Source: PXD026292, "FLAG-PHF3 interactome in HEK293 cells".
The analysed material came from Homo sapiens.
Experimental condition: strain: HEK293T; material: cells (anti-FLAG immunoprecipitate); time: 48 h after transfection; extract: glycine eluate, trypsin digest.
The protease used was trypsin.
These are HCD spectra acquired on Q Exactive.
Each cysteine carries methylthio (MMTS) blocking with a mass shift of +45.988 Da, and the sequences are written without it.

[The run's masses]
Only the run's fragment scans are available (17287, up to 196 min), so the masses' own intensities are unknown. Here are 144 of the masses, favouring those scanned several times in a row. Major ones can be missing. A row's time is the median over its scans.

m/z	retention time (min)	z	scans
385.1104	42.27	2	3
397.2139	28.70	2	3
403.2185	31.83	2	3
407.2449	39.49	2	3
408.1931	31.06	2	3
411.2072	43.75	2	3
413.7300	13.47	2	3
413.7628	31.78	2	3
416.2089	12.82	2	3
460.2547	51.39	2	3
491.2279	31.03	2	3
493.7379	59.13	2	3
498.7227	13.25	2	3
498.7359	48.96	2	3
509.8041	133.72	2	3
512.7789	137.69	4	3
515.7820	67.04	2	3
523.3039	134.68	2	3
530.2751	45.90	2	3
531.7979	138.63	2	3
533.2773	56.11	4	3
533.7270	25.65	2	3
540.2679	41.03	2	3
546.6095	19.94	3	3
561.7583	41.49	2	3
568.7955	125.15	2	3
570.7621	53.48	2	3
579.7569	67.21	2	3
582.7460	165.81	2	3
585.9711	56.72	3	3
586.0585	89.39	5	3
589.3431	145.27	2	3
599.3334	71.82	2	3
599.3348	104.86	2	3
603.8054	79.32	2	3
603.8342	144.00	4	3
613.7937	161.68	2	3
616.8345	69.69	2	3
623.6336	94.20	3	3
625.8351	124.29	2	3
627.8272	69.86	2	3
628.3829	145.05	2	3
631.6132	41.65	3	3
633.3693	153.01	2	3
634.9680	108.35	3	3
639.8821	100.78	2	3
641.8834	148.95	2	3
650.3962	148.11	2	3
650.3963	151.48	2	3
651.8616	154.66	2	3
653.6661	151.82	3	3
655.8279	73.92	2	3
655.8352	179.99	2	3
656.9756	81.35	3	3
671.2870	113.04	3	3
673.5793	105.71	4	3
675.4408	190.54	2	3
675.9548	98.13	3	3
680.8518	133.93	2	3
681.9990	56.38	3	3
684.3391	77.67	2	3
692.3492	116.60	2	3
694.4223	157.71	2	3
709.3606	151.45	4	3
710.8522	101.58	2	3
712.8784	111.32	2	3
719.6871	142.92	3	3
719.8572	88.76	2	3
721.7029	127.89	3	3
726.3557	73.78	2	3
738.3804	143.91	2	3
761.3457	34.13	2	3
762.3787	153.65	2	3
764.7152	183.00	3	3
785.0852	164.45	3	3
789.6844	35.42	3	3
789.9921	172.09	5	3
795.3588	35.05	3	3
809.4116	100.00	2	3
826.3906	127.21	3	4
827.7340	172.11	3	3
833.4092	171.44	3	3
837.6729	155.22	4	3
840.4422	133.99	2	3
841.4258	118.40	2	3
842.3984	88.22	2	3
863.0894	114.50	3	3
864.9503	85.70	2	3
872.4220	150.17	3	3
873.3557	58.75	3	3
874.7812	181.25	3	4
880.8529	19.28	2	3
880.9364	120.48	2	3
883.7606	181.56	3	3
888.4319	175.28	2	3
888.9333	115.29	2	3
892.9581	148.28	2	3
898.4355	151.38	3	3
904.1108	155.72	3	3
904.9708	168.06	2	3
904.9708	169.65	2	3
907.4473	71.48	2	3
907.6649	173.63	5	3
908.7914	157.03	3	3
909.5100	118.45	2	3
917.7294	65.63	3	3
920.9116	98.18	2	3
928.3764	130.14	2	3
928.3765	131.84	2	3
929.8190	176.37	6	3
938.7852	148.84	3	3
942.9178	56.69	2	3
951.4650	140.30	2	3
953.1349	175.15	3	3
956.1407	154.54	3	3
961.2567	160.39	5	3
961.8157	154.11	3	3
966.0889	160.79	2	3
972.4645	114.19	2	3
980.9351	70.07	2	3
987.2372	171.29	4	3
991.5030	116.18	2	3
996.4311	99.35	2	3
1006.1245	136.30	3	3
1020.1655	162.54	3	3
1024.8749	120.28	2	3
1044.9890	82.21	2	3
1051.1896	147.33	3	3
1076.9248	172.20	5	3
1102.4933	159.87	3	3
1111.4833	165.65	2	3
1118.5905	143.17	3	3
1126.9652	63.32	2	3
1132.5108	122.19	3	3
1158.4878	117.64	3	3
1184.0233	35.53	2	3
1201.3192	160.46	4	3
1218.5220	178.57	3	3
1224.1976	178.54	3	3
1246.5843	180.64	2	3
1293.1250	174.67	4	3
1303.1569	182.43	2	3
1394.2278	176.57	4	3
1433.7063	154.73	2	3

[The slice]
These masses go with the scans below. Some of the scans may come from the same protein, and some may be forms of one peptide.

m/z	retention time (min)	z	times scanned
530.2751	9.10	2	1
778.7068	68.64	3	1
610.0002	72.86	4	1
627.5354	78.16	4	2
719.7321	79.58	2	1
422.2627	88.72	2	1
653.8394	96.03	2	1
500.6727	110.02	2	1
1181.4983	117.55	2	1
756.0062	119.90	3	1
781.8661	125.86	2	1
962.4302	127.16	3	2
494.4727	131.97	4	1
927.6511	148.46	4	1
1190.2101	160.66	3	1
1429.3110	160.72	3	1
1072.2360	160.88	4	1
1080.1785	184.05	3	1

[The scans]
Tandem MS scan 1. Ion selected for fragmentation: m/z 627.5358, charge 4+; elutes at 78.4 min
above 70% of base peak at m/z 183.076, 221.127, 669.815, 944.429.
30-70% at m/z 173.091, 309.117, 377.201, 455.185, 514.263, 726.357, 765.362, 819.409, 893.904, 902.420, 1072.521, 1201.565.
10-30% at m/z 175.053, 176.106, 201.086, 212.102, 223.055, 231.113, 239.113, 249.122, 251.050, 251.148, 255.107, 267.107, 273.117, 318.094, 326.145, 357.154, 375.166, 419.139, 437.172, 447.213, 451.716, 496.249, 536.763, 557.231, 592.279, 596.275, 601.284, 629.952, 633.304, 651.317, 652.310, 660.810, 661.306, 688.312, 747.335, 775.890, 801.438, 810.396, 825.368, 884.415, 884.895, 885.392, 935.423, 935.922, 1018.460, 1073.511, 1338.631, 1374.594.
Candidate peptides:
#1 EAGNTFTCSVLHEGLHNHHTEK	99%
Fragment annotation:
- 377.201: y3
- 514.263: y4
- 651.317: y5
- 765.362: y6
- 902.420: y7
- 451.716: y7²⁺
- 1072.521: y9
- 536.763: y9²⁺
- 1201.565: y10
- 601.284: y10²⁺
- 1338.631: y11
- 669.815: y11²⁺
- 726.357: y12²⁺
- 775.890: y13²⁺
- 819.409: y14²⁺
- 893.904: y15²⁺
- 596.275: y15³⁺
- 944.429: y16²⁺
- 629.952: y16³⁺
- 201.086: b2
- 496.249: y4-H2O
- 249.122: y4-NH3²⁺
- 633.304: y5-H2O
- 884.415: y7-H2O
- 885.392: y7-NH3
- 592.279: y10-H2O²⁺
- 660.810: y11-H2O²⁺
- 661.306: y11-NH3²⁺
- 810.396: y14-H2O²⁺
- 884.895: y15-H2O²⁺
- 935.423: y16-H2O²⁺
- 935.922: y16-NH3²⁺
- 183.076: b2-H2O
- 455.185: b5-H2O
- 173.091: a2
- 223.055: int. TC-CO
- 239.113: int. HT
- 251.050: int. TC
- 251.148: int. LH
- 255.107: int. GNT-H2O
- 267.107: int. HE
- 273.117: int. GNT

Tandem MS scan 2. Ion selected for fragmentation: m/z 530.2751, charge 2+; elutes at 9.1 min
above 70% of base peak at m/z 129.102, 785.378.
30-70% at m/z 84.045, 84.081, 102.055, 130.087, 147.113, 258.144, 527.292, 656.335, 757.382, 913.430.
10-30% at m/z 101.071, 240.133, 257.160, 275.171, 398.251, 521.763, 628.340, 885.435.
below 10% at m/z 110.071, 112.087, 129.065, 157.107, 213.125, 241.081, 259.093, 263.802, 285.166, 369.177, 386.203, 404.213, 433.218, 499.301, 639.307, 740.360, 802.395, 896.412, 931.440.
Candidate peptides:
#1 RQLEEEQK	99%
Source protein: Symplekin (SYMPK, Q92797)
Fragment annotation:
- 147.113: y1
- 275.171: y2
- 404.213: y3
- 285.166: b2
- 398.251: b3
- 527.292: b4
- 656.335: b5
- 785.378: b6
- 913.430: b7
- 129.102: y1-H2O
- 130.087: y1-NH3
- 257.160: y2-H2O
- 258.144: y2-NH3
- 386.203: y3-H2O
- 885.435: y7-H2O
- 639.307: b5-NH3
- 896.412: b7-NH3
- 499.301: a4
- 628.340: a5
- 757.382: a6
- 521.763: p-NH3²⁺
- 241.081: int. EE-H2O
- 259.093: int. EE
- 84.045: imm. E-H2O
- 84.081: imm. K-NH3
- 101.071: imm. Q
- 102.055: imm. E
- 112.087: imm. R-NH3

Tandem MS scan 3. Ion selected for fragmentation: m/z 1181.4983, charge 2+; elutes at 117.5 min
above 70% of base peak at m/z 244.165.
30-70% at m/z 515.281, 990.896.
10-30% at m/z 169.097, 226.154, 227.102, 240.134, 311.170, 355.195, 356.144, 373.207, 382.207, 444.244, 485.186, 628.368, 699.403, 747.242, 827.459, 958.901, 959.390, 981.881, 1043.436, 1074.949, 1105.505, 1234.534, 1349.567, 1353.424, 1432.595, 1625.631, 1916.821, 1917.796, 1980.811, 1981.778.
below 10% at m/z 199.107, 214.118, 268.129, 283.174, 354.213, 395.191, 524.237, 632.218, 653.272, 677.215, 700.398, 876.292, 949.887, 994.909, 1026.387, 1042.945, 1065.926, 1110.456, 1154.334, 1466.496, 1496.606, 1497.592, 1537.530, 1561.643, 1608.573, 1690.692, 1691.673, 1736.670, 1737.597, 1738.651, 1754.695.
Candidate peptides:
#1 AAAPAPEEEM(ox)DECEQALAAEPK	99%
Source protein: Elongation factor 1-gamma (EEF1G, P26641)
Fragment annotation:
- 244.165: y2
- 373.207: y3
- 444.244: y4
- 515.281: y5
- 628.368: y6
- 699.403: y7
- 827.459: y8
- 1105.505: y10
- 1234.534: y11
- 1349.567: y12
- 1496.606: y13
- 1625.631: y14
- 1754.695: y15
- 990.896: y17²⁺
- 1074.949: y19²⁺
- 1110.456: y20²⁺
- 214.118: b3
- 311.170: b4
- 382.207: b5
- 226.154: y2-H2O
- 355.195: y3-H2O
- 1561.643: y14-CH4SO
- 1690.692: y15-CH4SO
- 1736.670: y15-H2O
- 958.901: y17-CH4SO²⁺
- 981.881: y17-H2O²⁺
- 1042.945: y19-CH4SO²⁺
- 1065.926: y19-H2O²⁺
- 283.174: a4
- 354.213: a5
- 169.097: int. AP
- 199.107: int. PE-CO
- 227.102: int. PE
- 240.134: int. AAP
- 356.144: int. PEE
- 395.191: int. PAPE
- 485.186: int. PEEE
- 524.237: int. PAPEE
- 632.218: int. PEEEM(ox)
- 653.272: int. PAPEEE

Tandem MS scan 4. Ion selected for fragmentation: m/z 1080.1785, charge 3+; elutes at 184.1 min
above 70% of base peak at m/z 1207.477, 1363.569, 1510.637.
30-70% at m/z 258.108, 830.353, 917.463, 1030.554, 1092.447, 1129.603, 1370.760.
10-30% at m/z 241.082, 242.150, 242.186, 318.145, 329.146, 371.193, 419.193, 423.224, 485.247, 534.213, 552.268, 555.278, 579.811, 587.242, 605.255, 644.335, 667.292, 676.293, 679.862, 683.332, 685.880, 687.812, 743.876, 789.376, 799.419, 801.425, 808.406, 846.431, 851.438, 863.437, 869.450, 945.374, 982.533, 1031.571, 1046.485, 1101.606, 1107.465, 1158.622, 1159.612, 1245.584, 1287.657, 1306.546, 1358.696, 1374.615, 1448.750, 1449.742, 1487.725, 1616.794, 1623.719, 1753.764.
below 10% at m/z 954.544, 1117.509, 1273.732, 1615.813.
Candidate peptides:
#1 KLPGYTDAALQEAQEIFGVDFDYDEFEK	99%
Source protein: Transcription elongation factor SPT6 (SUPT6H, Q7KZ85)
Fragment annotation:
- 423.224: y3
- 552.268: y4
- 667.292: y5
- 830.353: y6
- 945.374: y7
- 1092.447: y8
- 1207.477: y9
- 1306.546: y10
- 1363.569: y11
- 1510.637: y12
- 1623.719: y13
- 242.186: b2
- 846.431: b8
- 917.463: b9
- 1030.554: b10
- 1158.622: b11
- 579.811: b11²⁺
- 1287.657: b12
- 644.335: b12²⁺
- 1358.696: b13
- 679.862: b13²⁺
- 743.876: b14²⁺
- 1615.813: b15
- 808.406: b15²⁺
- 242.150: int. LQ
- 258.108: int. QE
- 318.145: int. PGY
- 329.146: int. QEA
- 371.193: int. LQE
- 419.193: int. PGYT
- 605.255: int. PGYTDA

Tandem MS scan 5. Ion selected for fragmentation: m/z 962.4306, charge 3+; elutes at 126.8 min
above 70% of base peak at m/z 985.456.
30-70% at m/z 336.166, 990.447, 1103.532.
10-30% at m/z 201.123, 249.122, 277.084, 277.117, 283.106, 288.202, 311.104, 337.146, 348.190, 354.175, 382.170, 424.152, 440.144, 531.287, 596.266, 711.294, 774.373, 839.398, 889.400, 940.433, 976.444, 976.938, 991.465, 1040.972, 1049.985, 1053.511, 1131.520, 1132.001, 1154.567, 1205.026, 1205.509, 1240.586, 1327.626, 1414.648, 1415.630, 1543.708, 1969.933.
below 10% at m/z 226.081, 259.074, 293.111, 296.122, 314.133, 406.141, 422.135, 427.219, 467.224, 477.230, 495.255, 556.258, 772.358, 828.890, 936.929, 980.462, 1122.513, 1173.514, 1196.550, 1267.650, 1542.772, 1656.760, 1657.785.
Candidate peptides:
#1 SIFEM(ox)YEPSELESSHLTDQDNEIR	99%
Source protein: Transcription elongation factor SPT6 (SUPT6H, Q7KZ85)
Fragment annotation:
- 288.202: y2
- 531.287: y4
- 774.373: y6
- 889.400: y7
- 990.447: y8
- 1103.532: y9
- 1240.586: y10
- 1327.626: y11
- 1414.648: y12
- 1543.708: y13
- 772.358: y13²⁺
- 1656.760: y14
- 828.890: y14²⁺
- 936.929: y16²⁺
- 985.456: y17²⁺
- 1049.985: y18²⁺
- 1131.520: y19²⁺
- 1205.026: y20²⁺
- 201.123: b2
- 348.190: b3
- 477.230: b4
- 976.444: y17-H2O²⁺
- 976.938: y17-NH3²⁺
- 1040.972: y18-H2O²⁺
- 1122.513: y19-H2O²⁺
- 249.122: int. FE-CO
- 259.074: int. EM(ox)-H2O
- 277.084: int. EM(ox)
- 277.117: int. FE
- 293.111: int. YE
- 296.122: int. EPS-H2O
- 311.104: int. M(ox)Y
- 314.133: int. EPS
- 406.141: int. FEM(ox)-H2O
- 422.135: int. EM(ox)Y-H2O
- 424.152: int. FEM(ox)
- 427.219: int. PSEL
- 440.144: int. EM(ox)Y
- 467.224: int. HLTD
- 556.258: int. PSELE

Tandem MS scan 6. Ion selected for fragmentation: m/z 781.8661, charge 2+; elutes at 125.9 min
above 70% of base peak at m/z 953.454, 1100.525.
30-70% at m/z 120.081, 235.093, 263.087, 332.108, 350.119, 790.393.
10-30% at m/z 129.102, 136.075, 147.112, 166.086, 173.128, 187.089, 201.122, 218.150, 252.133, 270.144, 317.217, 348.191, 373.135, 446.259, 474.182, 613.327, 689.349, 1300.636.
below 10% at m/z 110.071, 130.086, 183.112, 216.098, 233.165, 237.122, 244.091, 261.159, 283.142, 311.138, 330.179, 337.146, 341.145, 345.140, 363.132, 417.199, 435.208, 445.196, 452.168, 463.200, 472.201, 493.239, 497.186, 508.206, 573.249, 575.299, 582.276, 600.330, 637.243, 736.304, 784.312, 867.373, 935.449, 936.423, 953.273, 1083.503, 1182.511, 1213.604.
Candidate peptides:
#1 LCSLFYTNEEVAK	99%
Source protein: Matrin-3 (MATR3, P43243)
Fragment annotation:
- 147.112: y1
- 218.150: y2
- 317.217: y3
- 446.259: y4
- 575.299: y5
- 689.349: y6
- 790.393: y7
- 953.454: y8
- 1100.525: y9
- 1213.604: y10
- 1300.636: y11
- 263.087: b2
- 350.119: b3
- 463.200: b4
- 129.102: y1-H2O
- 130.086: y1-NH3
- 201.122: y2-NH3
- 935.449: y8-H2O
- 936.423: y8-NH3
- 1083.503: y9-NH3
- 332.108: b3-H2O
- 445.196: b4-H2O
- 235.093: a2
- 435.208: a4
- 216.098: int. TN
- 233.165: int. LF-CO
- 244.091: int. NE
- 261.159: int. LF
- 283.142: int. FY-CO
- 311.138: int. FY
- 330.179: int. SLF-H2O
- 345.140: int. TNE
- 348.191: int. SLF
- 373.135: int. NEE
- 472.201: int. NEEV
- 474.182: int. TNEE
- 497.186: int. CSLF
- 508.206: int. YTNE
- 120.081: imm. F
- 136.075: imm. Y

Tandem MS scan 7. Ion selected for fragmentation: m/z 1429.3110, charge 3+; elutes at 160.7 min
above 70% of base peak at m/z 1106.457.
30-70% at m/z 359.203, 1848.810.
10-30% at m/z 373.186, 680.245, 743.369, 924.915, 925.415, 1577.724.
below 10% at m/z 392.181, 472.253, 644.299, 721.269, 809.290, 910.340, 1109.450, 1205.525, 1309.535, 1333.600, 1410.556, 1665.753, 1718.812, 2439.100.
Candidate peptides:
#1 VEYTPYEEGLHSVDVTYDGSPVPSSPFQVPVTEGCDPSR	90%
Source protein: Filamin-A (FLNA, P21333)
Fragment annotation:
- 359.203: y3
- 680.245: y6
- 809.290: y7
- 910.340: y8
- 1106.457: y10
- 1205.525: y11
- 1333.600: y12
- 1577.724: y14
- 1848.810: y17
- 924.915: y17²⁺
- 392.181: b3
- 1718.812: b15
- 373.186: int. PFQ
- 472.253: int. PFQV
- 644.299: int. PSSPFQ
- 925.415: y17²⁺ M+1

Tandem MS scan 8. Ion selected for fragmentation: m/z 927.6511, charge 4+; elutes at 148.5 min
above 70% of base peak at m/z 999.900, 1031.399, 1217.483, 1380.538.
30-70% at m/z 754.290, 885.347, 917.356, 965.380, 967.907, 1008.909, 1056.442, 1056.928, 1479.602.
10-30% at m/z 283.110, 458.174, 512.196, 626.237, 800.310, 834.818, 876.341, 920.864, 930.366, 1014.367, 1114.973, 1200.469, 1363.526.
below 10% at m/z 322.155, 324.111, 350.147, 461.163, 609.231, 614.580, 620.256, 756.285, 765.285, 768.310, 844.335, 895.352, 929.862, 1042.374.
Candidate peptides:
#1 M(ox)YFLTAHHCGM(ox)GTASTAASIVVYWNYQNSTCR	90%
Source protein: Protease 1 (P15636, Achromobacter lyticus), a common contaminant
Fragment annotation:
- 324.111: y2
- 512.196: y4
- 626.237: y5
- 754.290: y6
- 917.356: y7
- 1031.399: y8
- 1217.483: y9
- 609.231: y9²⁺
- 1380.538: y10
- 1479.602: y11
- 458.174: b3
- 800.310: b14²⁺
- 929.862: b17²⁺
- 620.256: b17³⁺
- 965.380: b18²⁺
- 1008.909: b19²⁺
- 1114.973: b21²⁺
- 1014.367: y8-NH3
- 1200.469: y9-NH3
- 1363.526: y10-NH3
- 834.818: b15-H2O²⁺
- 885.347: b16-H2O²⁺
- 920.864: b17-H2O²⁺
- 999.900: b19-H2O²⁺
- 1056.442: b20-H2O²⁺
- 283.110: a2
- 322.155: int. YW-CO
- 350.147: int. YW

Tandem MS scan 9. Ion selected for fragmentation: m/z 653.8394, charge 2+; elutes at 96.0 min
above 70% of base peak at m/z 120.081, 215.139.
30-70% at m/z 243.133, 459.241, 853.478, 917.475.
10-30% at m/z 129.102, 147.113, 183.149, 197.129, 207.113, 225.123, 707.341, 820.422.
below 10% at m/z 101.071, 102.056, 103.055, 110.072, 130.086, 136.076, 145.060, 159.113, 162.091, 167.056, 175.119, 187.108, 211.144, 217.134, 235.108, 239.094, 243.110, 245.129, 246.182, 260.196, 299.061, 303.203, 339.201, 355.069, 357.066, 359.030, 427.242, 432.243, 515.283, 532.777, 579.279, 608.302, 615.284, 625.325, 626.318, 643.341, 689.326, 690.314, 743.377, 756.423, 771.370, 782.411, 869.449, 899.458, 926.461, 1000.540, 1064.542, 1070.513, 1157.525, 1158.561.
Candidate peptides:
#1 ELFPIQM(ox)EGVK	99%
Source protein: Mitochondrial import receptor subunit TOM40 homolog (TOMM40, O96008)
Fragment annotation:
- 147.113: y1
- 246.182: y2
- 303.203: y3
- 432.243: y4
- 579.279: y5
- 707.341: y6
- 820.422: y7
- 917.475: y8
- 459.241: y8²⁺
- 1064.542: y9
- 532.777: y9²⁺
- 243.133: b2
- 129.102: y1-H2O
- 130.086: y1-NH3
- 515.283: y5-CH4SO
- 643.341: y6-CH4SO
- 689.326: y6-H2O
- 690.314: y6-NH3
- 756.423: y7-CH4SO
- 853.478: y8-CH4SO
- 899.458: y8-H2O
- 427.242: y8-CH4SO²⁺
- 1000.540: y9-CH4SO
- 225.123: b2-H2O
- 102.056: a1
- 215.139: a2
- 183.149: int. PI-CO
- 211.144: int. PI
- 217.134: int. FP-CO
- 245.129: int. FP
- 339.201: int. PIQ
- 615.284: int. PIQM(ox)E
- 101.071: imm. Q
- 120.081: imm. F

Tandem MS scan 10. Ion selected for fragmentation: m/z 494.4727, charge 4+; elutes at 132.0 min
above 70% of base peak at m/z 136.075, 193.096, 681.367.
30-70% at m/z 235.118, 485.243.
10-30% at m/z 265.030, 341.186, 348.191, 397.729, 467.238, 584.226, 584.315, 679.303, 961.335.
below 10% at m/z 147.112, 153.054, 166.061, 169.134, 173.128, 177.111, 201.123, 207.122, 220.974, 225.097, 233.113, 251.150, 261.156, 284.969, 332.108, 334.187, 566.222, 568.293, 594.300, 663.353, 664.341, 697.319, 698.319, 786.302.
Candidate peptides:
#1 GYPHLCSICDLPVHSNK	99%
Source protein: Matrin-3 (MATR3, P43243)
Fragment annotation:
- 147.112: y1
- 261.156: y2
- 348.191: y3
- 485.243: y4
- 584.315: y5
- 681.367: y6
- 341.186: y6²⁺
- 397.729: y7²⁺
- 568.293: b5
- 467.238: y4-H2O
- 663.353: y6-H2O
- 664.341: y6-NH3
- 786.302: b7-H2O
- 193.096: a2
- 173.128: int. SI-CO
- 201.123: int. SI
- 207.122: int. PH-CO
- 225.097: int. HS
- 235.118: int. PH
- 251.150: int. HL
- 265.030: int. CD
- 334.187: int. PVH
- 697.319: int. PHLCSI
- 136.075: imm. Y

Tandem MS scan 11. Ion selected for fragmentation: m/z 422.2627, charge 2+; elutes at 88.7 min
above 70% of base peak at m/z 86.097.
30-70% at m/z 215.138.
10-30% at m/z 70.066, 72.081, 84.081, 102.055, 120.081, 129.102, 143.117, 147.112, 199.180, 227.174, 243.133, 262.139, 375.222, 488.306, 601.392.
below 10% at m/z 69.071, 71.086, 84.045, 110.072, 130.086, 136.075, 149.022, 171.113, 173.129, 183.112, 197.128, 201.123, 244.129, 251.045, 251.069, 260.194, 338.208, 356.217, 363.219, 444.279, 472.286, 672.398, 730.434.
Candidate peptides:
#1 LELLIDK	99%
Source protein: Vesicle-associated membrane protein 7 (VAMP7, P51809)
Fragment annotation:
- 147.112: y1
- 262.139: y2
- 375.222: y3
- 488.306: y4
- 601.392: y5
- 730.434: y6
- 243.133: b2
- 356.217: b3
- 129.102: y1-H2O
- 130.086: y1-NH3
- 244.129: y2-H2O
- 338.208: b3-H2O
- 215.138: a2
- 199.180: int. LL-CO
- 227.174: int. LL
- 84.045: imm. E-H2O
- 84.081: imm. K-NH3
- 86.097: imm. L/I
- 102.055: imm. E

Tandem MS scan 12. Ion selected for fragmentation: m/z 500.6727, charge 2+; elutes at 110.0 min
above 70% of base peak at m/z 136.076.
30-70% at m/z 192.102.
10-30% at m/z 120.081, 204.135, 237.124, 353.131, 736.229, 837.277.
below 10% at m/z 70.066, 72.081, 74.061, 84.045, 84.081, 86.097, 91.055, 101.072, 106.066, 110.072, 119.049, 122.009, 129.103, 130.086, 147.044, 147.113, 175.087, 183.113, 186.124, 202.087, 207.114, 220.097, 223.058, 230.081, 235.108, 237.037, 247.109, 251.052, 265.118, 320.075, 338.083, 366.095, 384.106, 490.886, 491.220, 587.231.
Candidate peptides:
#1 YTCSFCGK	99%
Source protein: Large ribosomal subunit protein eL43 (RPL37A, P61513) (or a close relative)
Fragment annotation:
- 147.113: y1
- 204.135: y2
- 353.131: y3
- 587.231: y5
- 736.229: y6
- 837.277: y7
- 265.118: b2
- 129.103: y1-H2O
- 130.086: y1-NH3
- 186.124: y2-H2O
- 247.109: b2-H2O
- 237.124: a2
- 207.114: int. SF-CO
- 223.058: int. TC-CO
- 235.108: int. SF
- 237.037: int. CS
- 251.052: int. TC
- 320.075: int. TCS-H2O
- 338.083: int. TCS
- 366.095: int. CSF-H2O
- 384.106: int. CSF
- 74.061: imm. T
- 84.081: imm. K-NH3
- 120.081: imm. F
- 136.076: imm. Y

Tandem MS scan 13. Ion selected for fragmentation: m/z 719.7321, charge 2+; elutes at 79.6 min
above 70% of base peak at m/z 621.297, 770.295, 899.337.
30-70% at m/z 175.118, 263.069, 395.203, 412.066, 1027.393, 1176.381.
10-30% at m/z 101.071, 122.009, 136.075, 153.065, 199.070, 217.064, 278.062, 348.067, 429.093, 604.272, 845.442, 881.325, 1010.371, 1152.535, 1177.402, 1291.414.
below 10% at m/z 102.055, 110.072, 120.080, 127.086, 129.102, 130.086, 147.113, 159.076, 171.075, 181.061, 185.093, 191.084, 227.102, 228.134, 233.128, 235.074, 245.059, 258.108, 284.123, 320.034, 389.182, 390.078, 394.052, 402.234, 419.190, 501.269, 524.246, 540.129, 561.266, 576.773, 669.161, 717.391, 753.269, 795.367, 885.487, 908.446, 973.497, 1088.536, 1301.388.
Candidate peptides:
#1 M(ox)DCQECPEGYR	99%
Source protein: Filamin-A (FLNA, P21333)
Fragment annotation:
- 175.118: y1
- 395.203: y3
- 524.246: y4
- 621.297: y5
- 770.295: y6
- 899.337: y7
- 1027.393: y8
- 1176.381: y9
- 1291.414: y10
- 263.069: b2
- 412.066: b3
- 540.129: b4
- 669.161: b5
- 604.272: y5-NH3
- 753.269: y6-NH3
- 881.325: y7-H2O
- 1010.371: y8-NH3
- 199.070: b2-CH4SO
- 245.059: b2-H2O
- 348.067: b3-CH4SO
- 394.052: b3-H2O
- 235.074: a2
- 227.102: int. PE
- 258.108: int. QE
- 278.062: int. CQ
- 284.123: int. PEG
- 101.071: imm. Q
- 102.055: imm. E
- 136.075: imm. Y

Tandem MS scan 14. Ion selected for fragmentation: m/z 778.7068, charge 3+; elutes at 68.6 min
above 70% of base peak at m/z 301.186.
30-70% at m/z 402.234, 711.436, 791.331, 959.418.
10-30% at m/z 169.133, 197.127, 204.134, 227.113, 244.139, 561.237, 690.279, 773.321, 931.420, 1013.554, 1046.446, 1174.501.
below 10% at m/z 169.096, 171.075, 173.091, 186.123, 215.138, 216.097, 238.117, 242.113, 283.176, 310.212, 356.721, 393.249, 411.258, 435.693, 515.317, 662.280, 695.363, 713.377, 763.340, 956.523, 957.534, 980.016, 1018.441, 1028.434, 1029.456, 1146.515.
Candidate peptides:
#1 SRW(ox)DETPASQM(ox)GGSTPVLTPGK	75%
#2 anything else	25%
Source protein: Splicing factor 3B subunit 1 (SF3B1, O75533), if the peptide is right
Fragment annotation:
- 204.134: y2
- 301.186: y3
- 402.234: y4
- 515.317: y5
- 711.436: y7
- 956.523: y10
- 1013.554: y11
- 244.139: b2
- 561.237: b4
- 690.279: b5
- 791.331: b6
- 959.418: b8
- 1046.446: b9
- 1174.501: b10
- 186.123: y2-H2O
- 283.176: y3-H2O
- 227.113: b2-NH3
- 773.321: b6-H2O
- 435.693: b7-H2O²⁺
- 1028.434: b9-H2O
- 931.420: a8
- 1146.515: a10
- 169.096: int. PA
- 169.133: int. PV-CO
- 197.127: int. PV
- 215.138: int. LT
- 216.097: int. SQ
- 310.212: int. PVL
- 411.258: int. TPVL
- 957.534: y10 M+1

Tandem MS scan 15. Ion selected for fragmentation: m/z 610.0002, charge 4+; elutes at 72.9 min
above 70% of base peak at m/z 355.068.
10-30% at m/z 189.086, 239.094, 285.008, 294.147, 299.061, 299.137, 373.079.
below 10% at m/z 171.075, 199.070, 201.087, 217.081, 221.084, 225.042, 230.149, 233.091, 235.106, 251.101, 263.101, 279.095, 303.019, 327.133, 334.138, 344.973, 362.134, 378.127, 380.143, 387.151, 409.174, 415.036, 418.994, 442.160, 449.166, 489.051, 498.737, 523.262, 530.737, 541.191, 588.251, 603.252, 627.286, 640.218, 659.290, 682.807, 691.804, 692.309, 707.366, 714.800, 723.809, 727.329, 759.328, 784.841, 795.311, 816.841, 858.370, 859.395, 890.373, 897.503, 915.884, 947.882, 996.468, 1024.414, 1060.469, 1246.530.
Candidate peptides:
#1 DTYYDFDAEAADHKQEEDM(ox)K	99%
Source protein: Transcription elongation factor SPT6 (SUPT6H, Q7KZ85)
Fragment annotation:
- 294.147: y2
- 409.174: y3
- 795.311: y6
- 1060.469: y8
- 530.737: y8²⁺
- 588.251: y9²⁺
- 1246.530: y10
- 659.290: y11²⁺
- 723.809: y12²⁺
- 759.328: y13²⁺
- 816.841: y14²⁺
- 890.373: y15²⁺
- 947.882: y16²⁺
- 217.081: b2
- 380.143: b3
- 230.149: y2-CH4SO
- 996.468: y8-CH4SO
- 498.737: y8-CH4SO²⁺
- 627.286: y11-CH4SO²⁺
- 714.800: y12-H2O²⁺
- 727.329: y13-CH4SO²⁺
- 784.841: y14-CH4SO²⁺
- 858.370: y15-CH4SO²⁺
- 915.884: y16-CH4SO²⁺
- 199.070: b2-H2O
- 362.134: b3-H2O
- 640.218: b5-H2O
- 189.086: a2
- 334.138: int. FDA
- 378.127: int. DFD
- 387.151: int. QEE
- 442.160: int. YYD
- 449.166: int. DFDA
- 523.262: int. HKQE
- 541.191: int. YDFD

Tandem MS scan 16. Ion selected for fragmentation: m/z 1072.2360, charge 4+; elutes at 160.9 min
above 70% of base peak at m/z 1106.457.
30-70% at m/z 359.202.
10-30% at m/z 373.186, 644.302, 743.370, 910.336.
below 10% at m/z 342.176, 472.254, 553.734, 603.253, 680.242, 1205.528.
Same neutral mass as scan 7, in a different charge state and at about the same time. The peaks in common include that scan's y3, y6, y8, y10 and y11.
Candidate peptides:
#1 VEYTPYEEGLHSVDVTYDGSPVPSSPFQVPVTEGCDPSR	60%
#2 anything else	40%
Source protein: Filamin-A (FLNA, P21333), if the peptide is right
Fragment annotation:
- 359.202: y3
- 680.242: y6
- 910.336: y8
- 1106.457: y10
- 553.734: y10²⁺
- 1205.528: y11
- 342.176: y3-NH3
- 373.186: int. PFQ
- 472.254: int. PFQV
- 644.302: int. PSSPFQ

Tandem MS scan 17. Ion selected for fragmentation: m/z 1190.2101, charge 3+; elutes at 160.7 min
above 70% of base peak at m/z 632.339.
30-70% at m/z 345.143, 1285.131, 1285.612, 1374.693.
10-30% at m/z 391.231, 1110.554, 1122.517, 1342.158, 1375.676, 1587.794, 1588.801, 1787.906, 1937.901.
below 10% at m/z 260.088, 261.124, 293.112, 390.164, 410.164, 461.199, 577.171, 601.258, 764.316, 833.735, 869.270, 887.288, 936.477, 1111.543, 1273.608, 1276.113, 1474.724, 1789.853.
Candidate peptides:
#1 DGSCSVEYIPYEAGTYSLNVTYGGHQVPGSPFK	90%
Source protein: Filamin-A (FLNA, P21333)
Fragment annotation:
- 391.231: y3
- 632.339: y6
- 1110.554: y11
- 1273.608: y12
- 1374.693: y13
- 1587.794: y15
- 1787.906: y17
- 1285.131: y24²⁺
- 260.088: b3
- 887.288: b8
- 1276.113: y24-H2O²⁺
- 577.171: b6-H2O
- 869.270: b8-H2O
- 261.124: int. PY
- 293.112: int. EY
- 390.164: int. PYE
- 461.199: int. PYEA
- 1588.801: y15 M+1

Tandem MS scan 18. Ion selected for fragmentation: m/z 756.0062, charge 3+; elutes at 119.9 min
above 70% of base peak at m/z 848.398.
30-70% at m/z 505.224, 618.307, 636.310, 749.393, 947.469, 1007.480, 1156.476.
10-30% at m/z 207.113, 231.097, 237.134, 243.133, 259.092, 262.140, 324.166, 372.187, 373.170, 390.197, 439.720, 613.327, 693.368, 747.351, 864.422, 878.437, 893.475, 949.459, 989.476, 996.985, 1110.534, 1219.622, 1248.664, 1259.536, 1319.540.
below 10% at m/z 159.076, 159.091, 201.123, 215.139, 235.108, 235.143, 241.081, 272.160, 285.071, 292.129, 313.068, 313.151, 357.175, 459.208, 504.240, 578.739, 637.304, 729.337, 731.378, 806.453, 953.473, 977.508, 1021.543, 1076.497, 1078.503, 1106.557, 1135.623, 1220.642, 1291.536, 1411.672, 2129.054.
Candidate peptides:
#1 VHSPSGALEECYVTEIDQDK	99%
Source protein: Filamin-A (FLNA, P21333)
Fragment annotation:
- 262.140: y2
- 390.197: y3
- 505.224: y4
- 618.307: y5
- 747.351: y6
- 848.398: y7
- 947.469: y8
- 1110.534: y9
- 1259.536: y10
- 237.134: b2
- 324.166: b3
- 636.310: b7
- 749.393: b8
- 878.437: b9
- 439.720: b9²⁺
- 1007.480: b10
- 504.240: b10²⁺
- 1156.476: b11
- 578.739: b11²⁺
- 1319.540: b12
- 372.187: y3-H2O
- 373.170: y3-NH3
- 729.337: y6-H2O
- 731.378: b8-H2O
- 989.476: b10-H2O
- 1291.536: a12
- 201.123: int. VT
- 215.139: int. LE-CO
- 231.097: int. TE
- 241.081: int. EE-H2O
- 243.133: int. LE
- 259.092: int. EE
- 285.071: int. CY-CO
- 313.068: int. CY
- 313.151: int. PSGA
- 357.175: int. IDQ
- 459.208: int. TEID

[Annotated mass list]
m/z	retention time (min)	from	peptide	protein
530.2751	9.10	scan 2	RQLEEEQK	SYMPK
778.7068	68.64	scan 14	SRW(ox)DETPASQM(ox)GGSTPVLTPGK (uncertain)	SF3B1, if the peptide is right
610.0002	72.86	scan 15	DTYYDFDAEAADHKQEEDM(ox)K	SUPT6H
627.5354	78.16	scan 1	EAGNTFTCSVLHEGLHNHHTEK	-
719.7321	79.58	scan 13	M(ox)DCQECPEGYR	FLNA
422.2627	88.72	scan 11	LELLIDK	VAMP7
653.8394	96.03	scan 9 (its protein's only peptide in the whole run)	ELFPIQM(ox)EGVK	TOMM40 (rests on one peptide)
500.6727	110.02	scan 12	YTCSFCGK	RPL37A (or a close relative)
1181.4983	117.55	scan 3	AAAPAPEEEM(ox)DECEQALAAEPK	EEF1G
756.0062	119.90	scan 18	VHSPSGALEECYVTEIDQDK	FLNA
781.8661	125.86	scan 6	LCSLFYTNEEVAK	MATR3
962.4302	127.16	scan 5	SIFEM(ox)YEPSELESSHLTDQDNEIR	SUPT6H
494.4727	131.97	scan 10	GYPHLCSICDLPVHSNK	MATR3
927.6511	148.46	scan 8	M(ox)YFLTAHHCGM(ox)GTASTAASIVVYWNYQNSTCR	Protease 1 (P15636) of Achromobacter lyticus, a contaminant
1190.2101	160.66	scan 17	DGSCSVEYIPYEAGTYSLNVTYGGHQVPGSPFK	FLNA
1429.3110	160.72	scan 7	VEYTPYEEGLHSVDVTYDGSPVPSSPFQVPVTEGCDPSR	FLNA
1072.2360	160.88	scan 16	VEYTPYEEGLHSVDVTYDGSPVPSSPFQVPVTEGCDPSR (uncertain)	FLNA, if the peptide is right
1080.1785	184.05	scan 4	KLPGYTDAALQEAQEIFGVDFDYDEFEK	SUPT6H

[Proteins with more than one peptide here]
- Scans 4, 5 and 15: 3 peptides of Transcription elongation factor SPT6 (SUPT6H, Q7KZ85). These scans cover residues 201-228, 267-290 and 1298-1317 of its 1726 residues.
- Scans 6 and 10: 2 peptides of Matrin-3 (MATR3, P43243). These scans cover residues 288-304 and 805-817 of its 847 residues.
- Scans 7, 13, 17 and 18: 4 peptides of Filamin-A (FLNA, P21333). These scans cover residues 1319-1357, 1407-1439, 2368-2387 and 2474-2484 of its 2647 residues. Scan 16 may belong here too.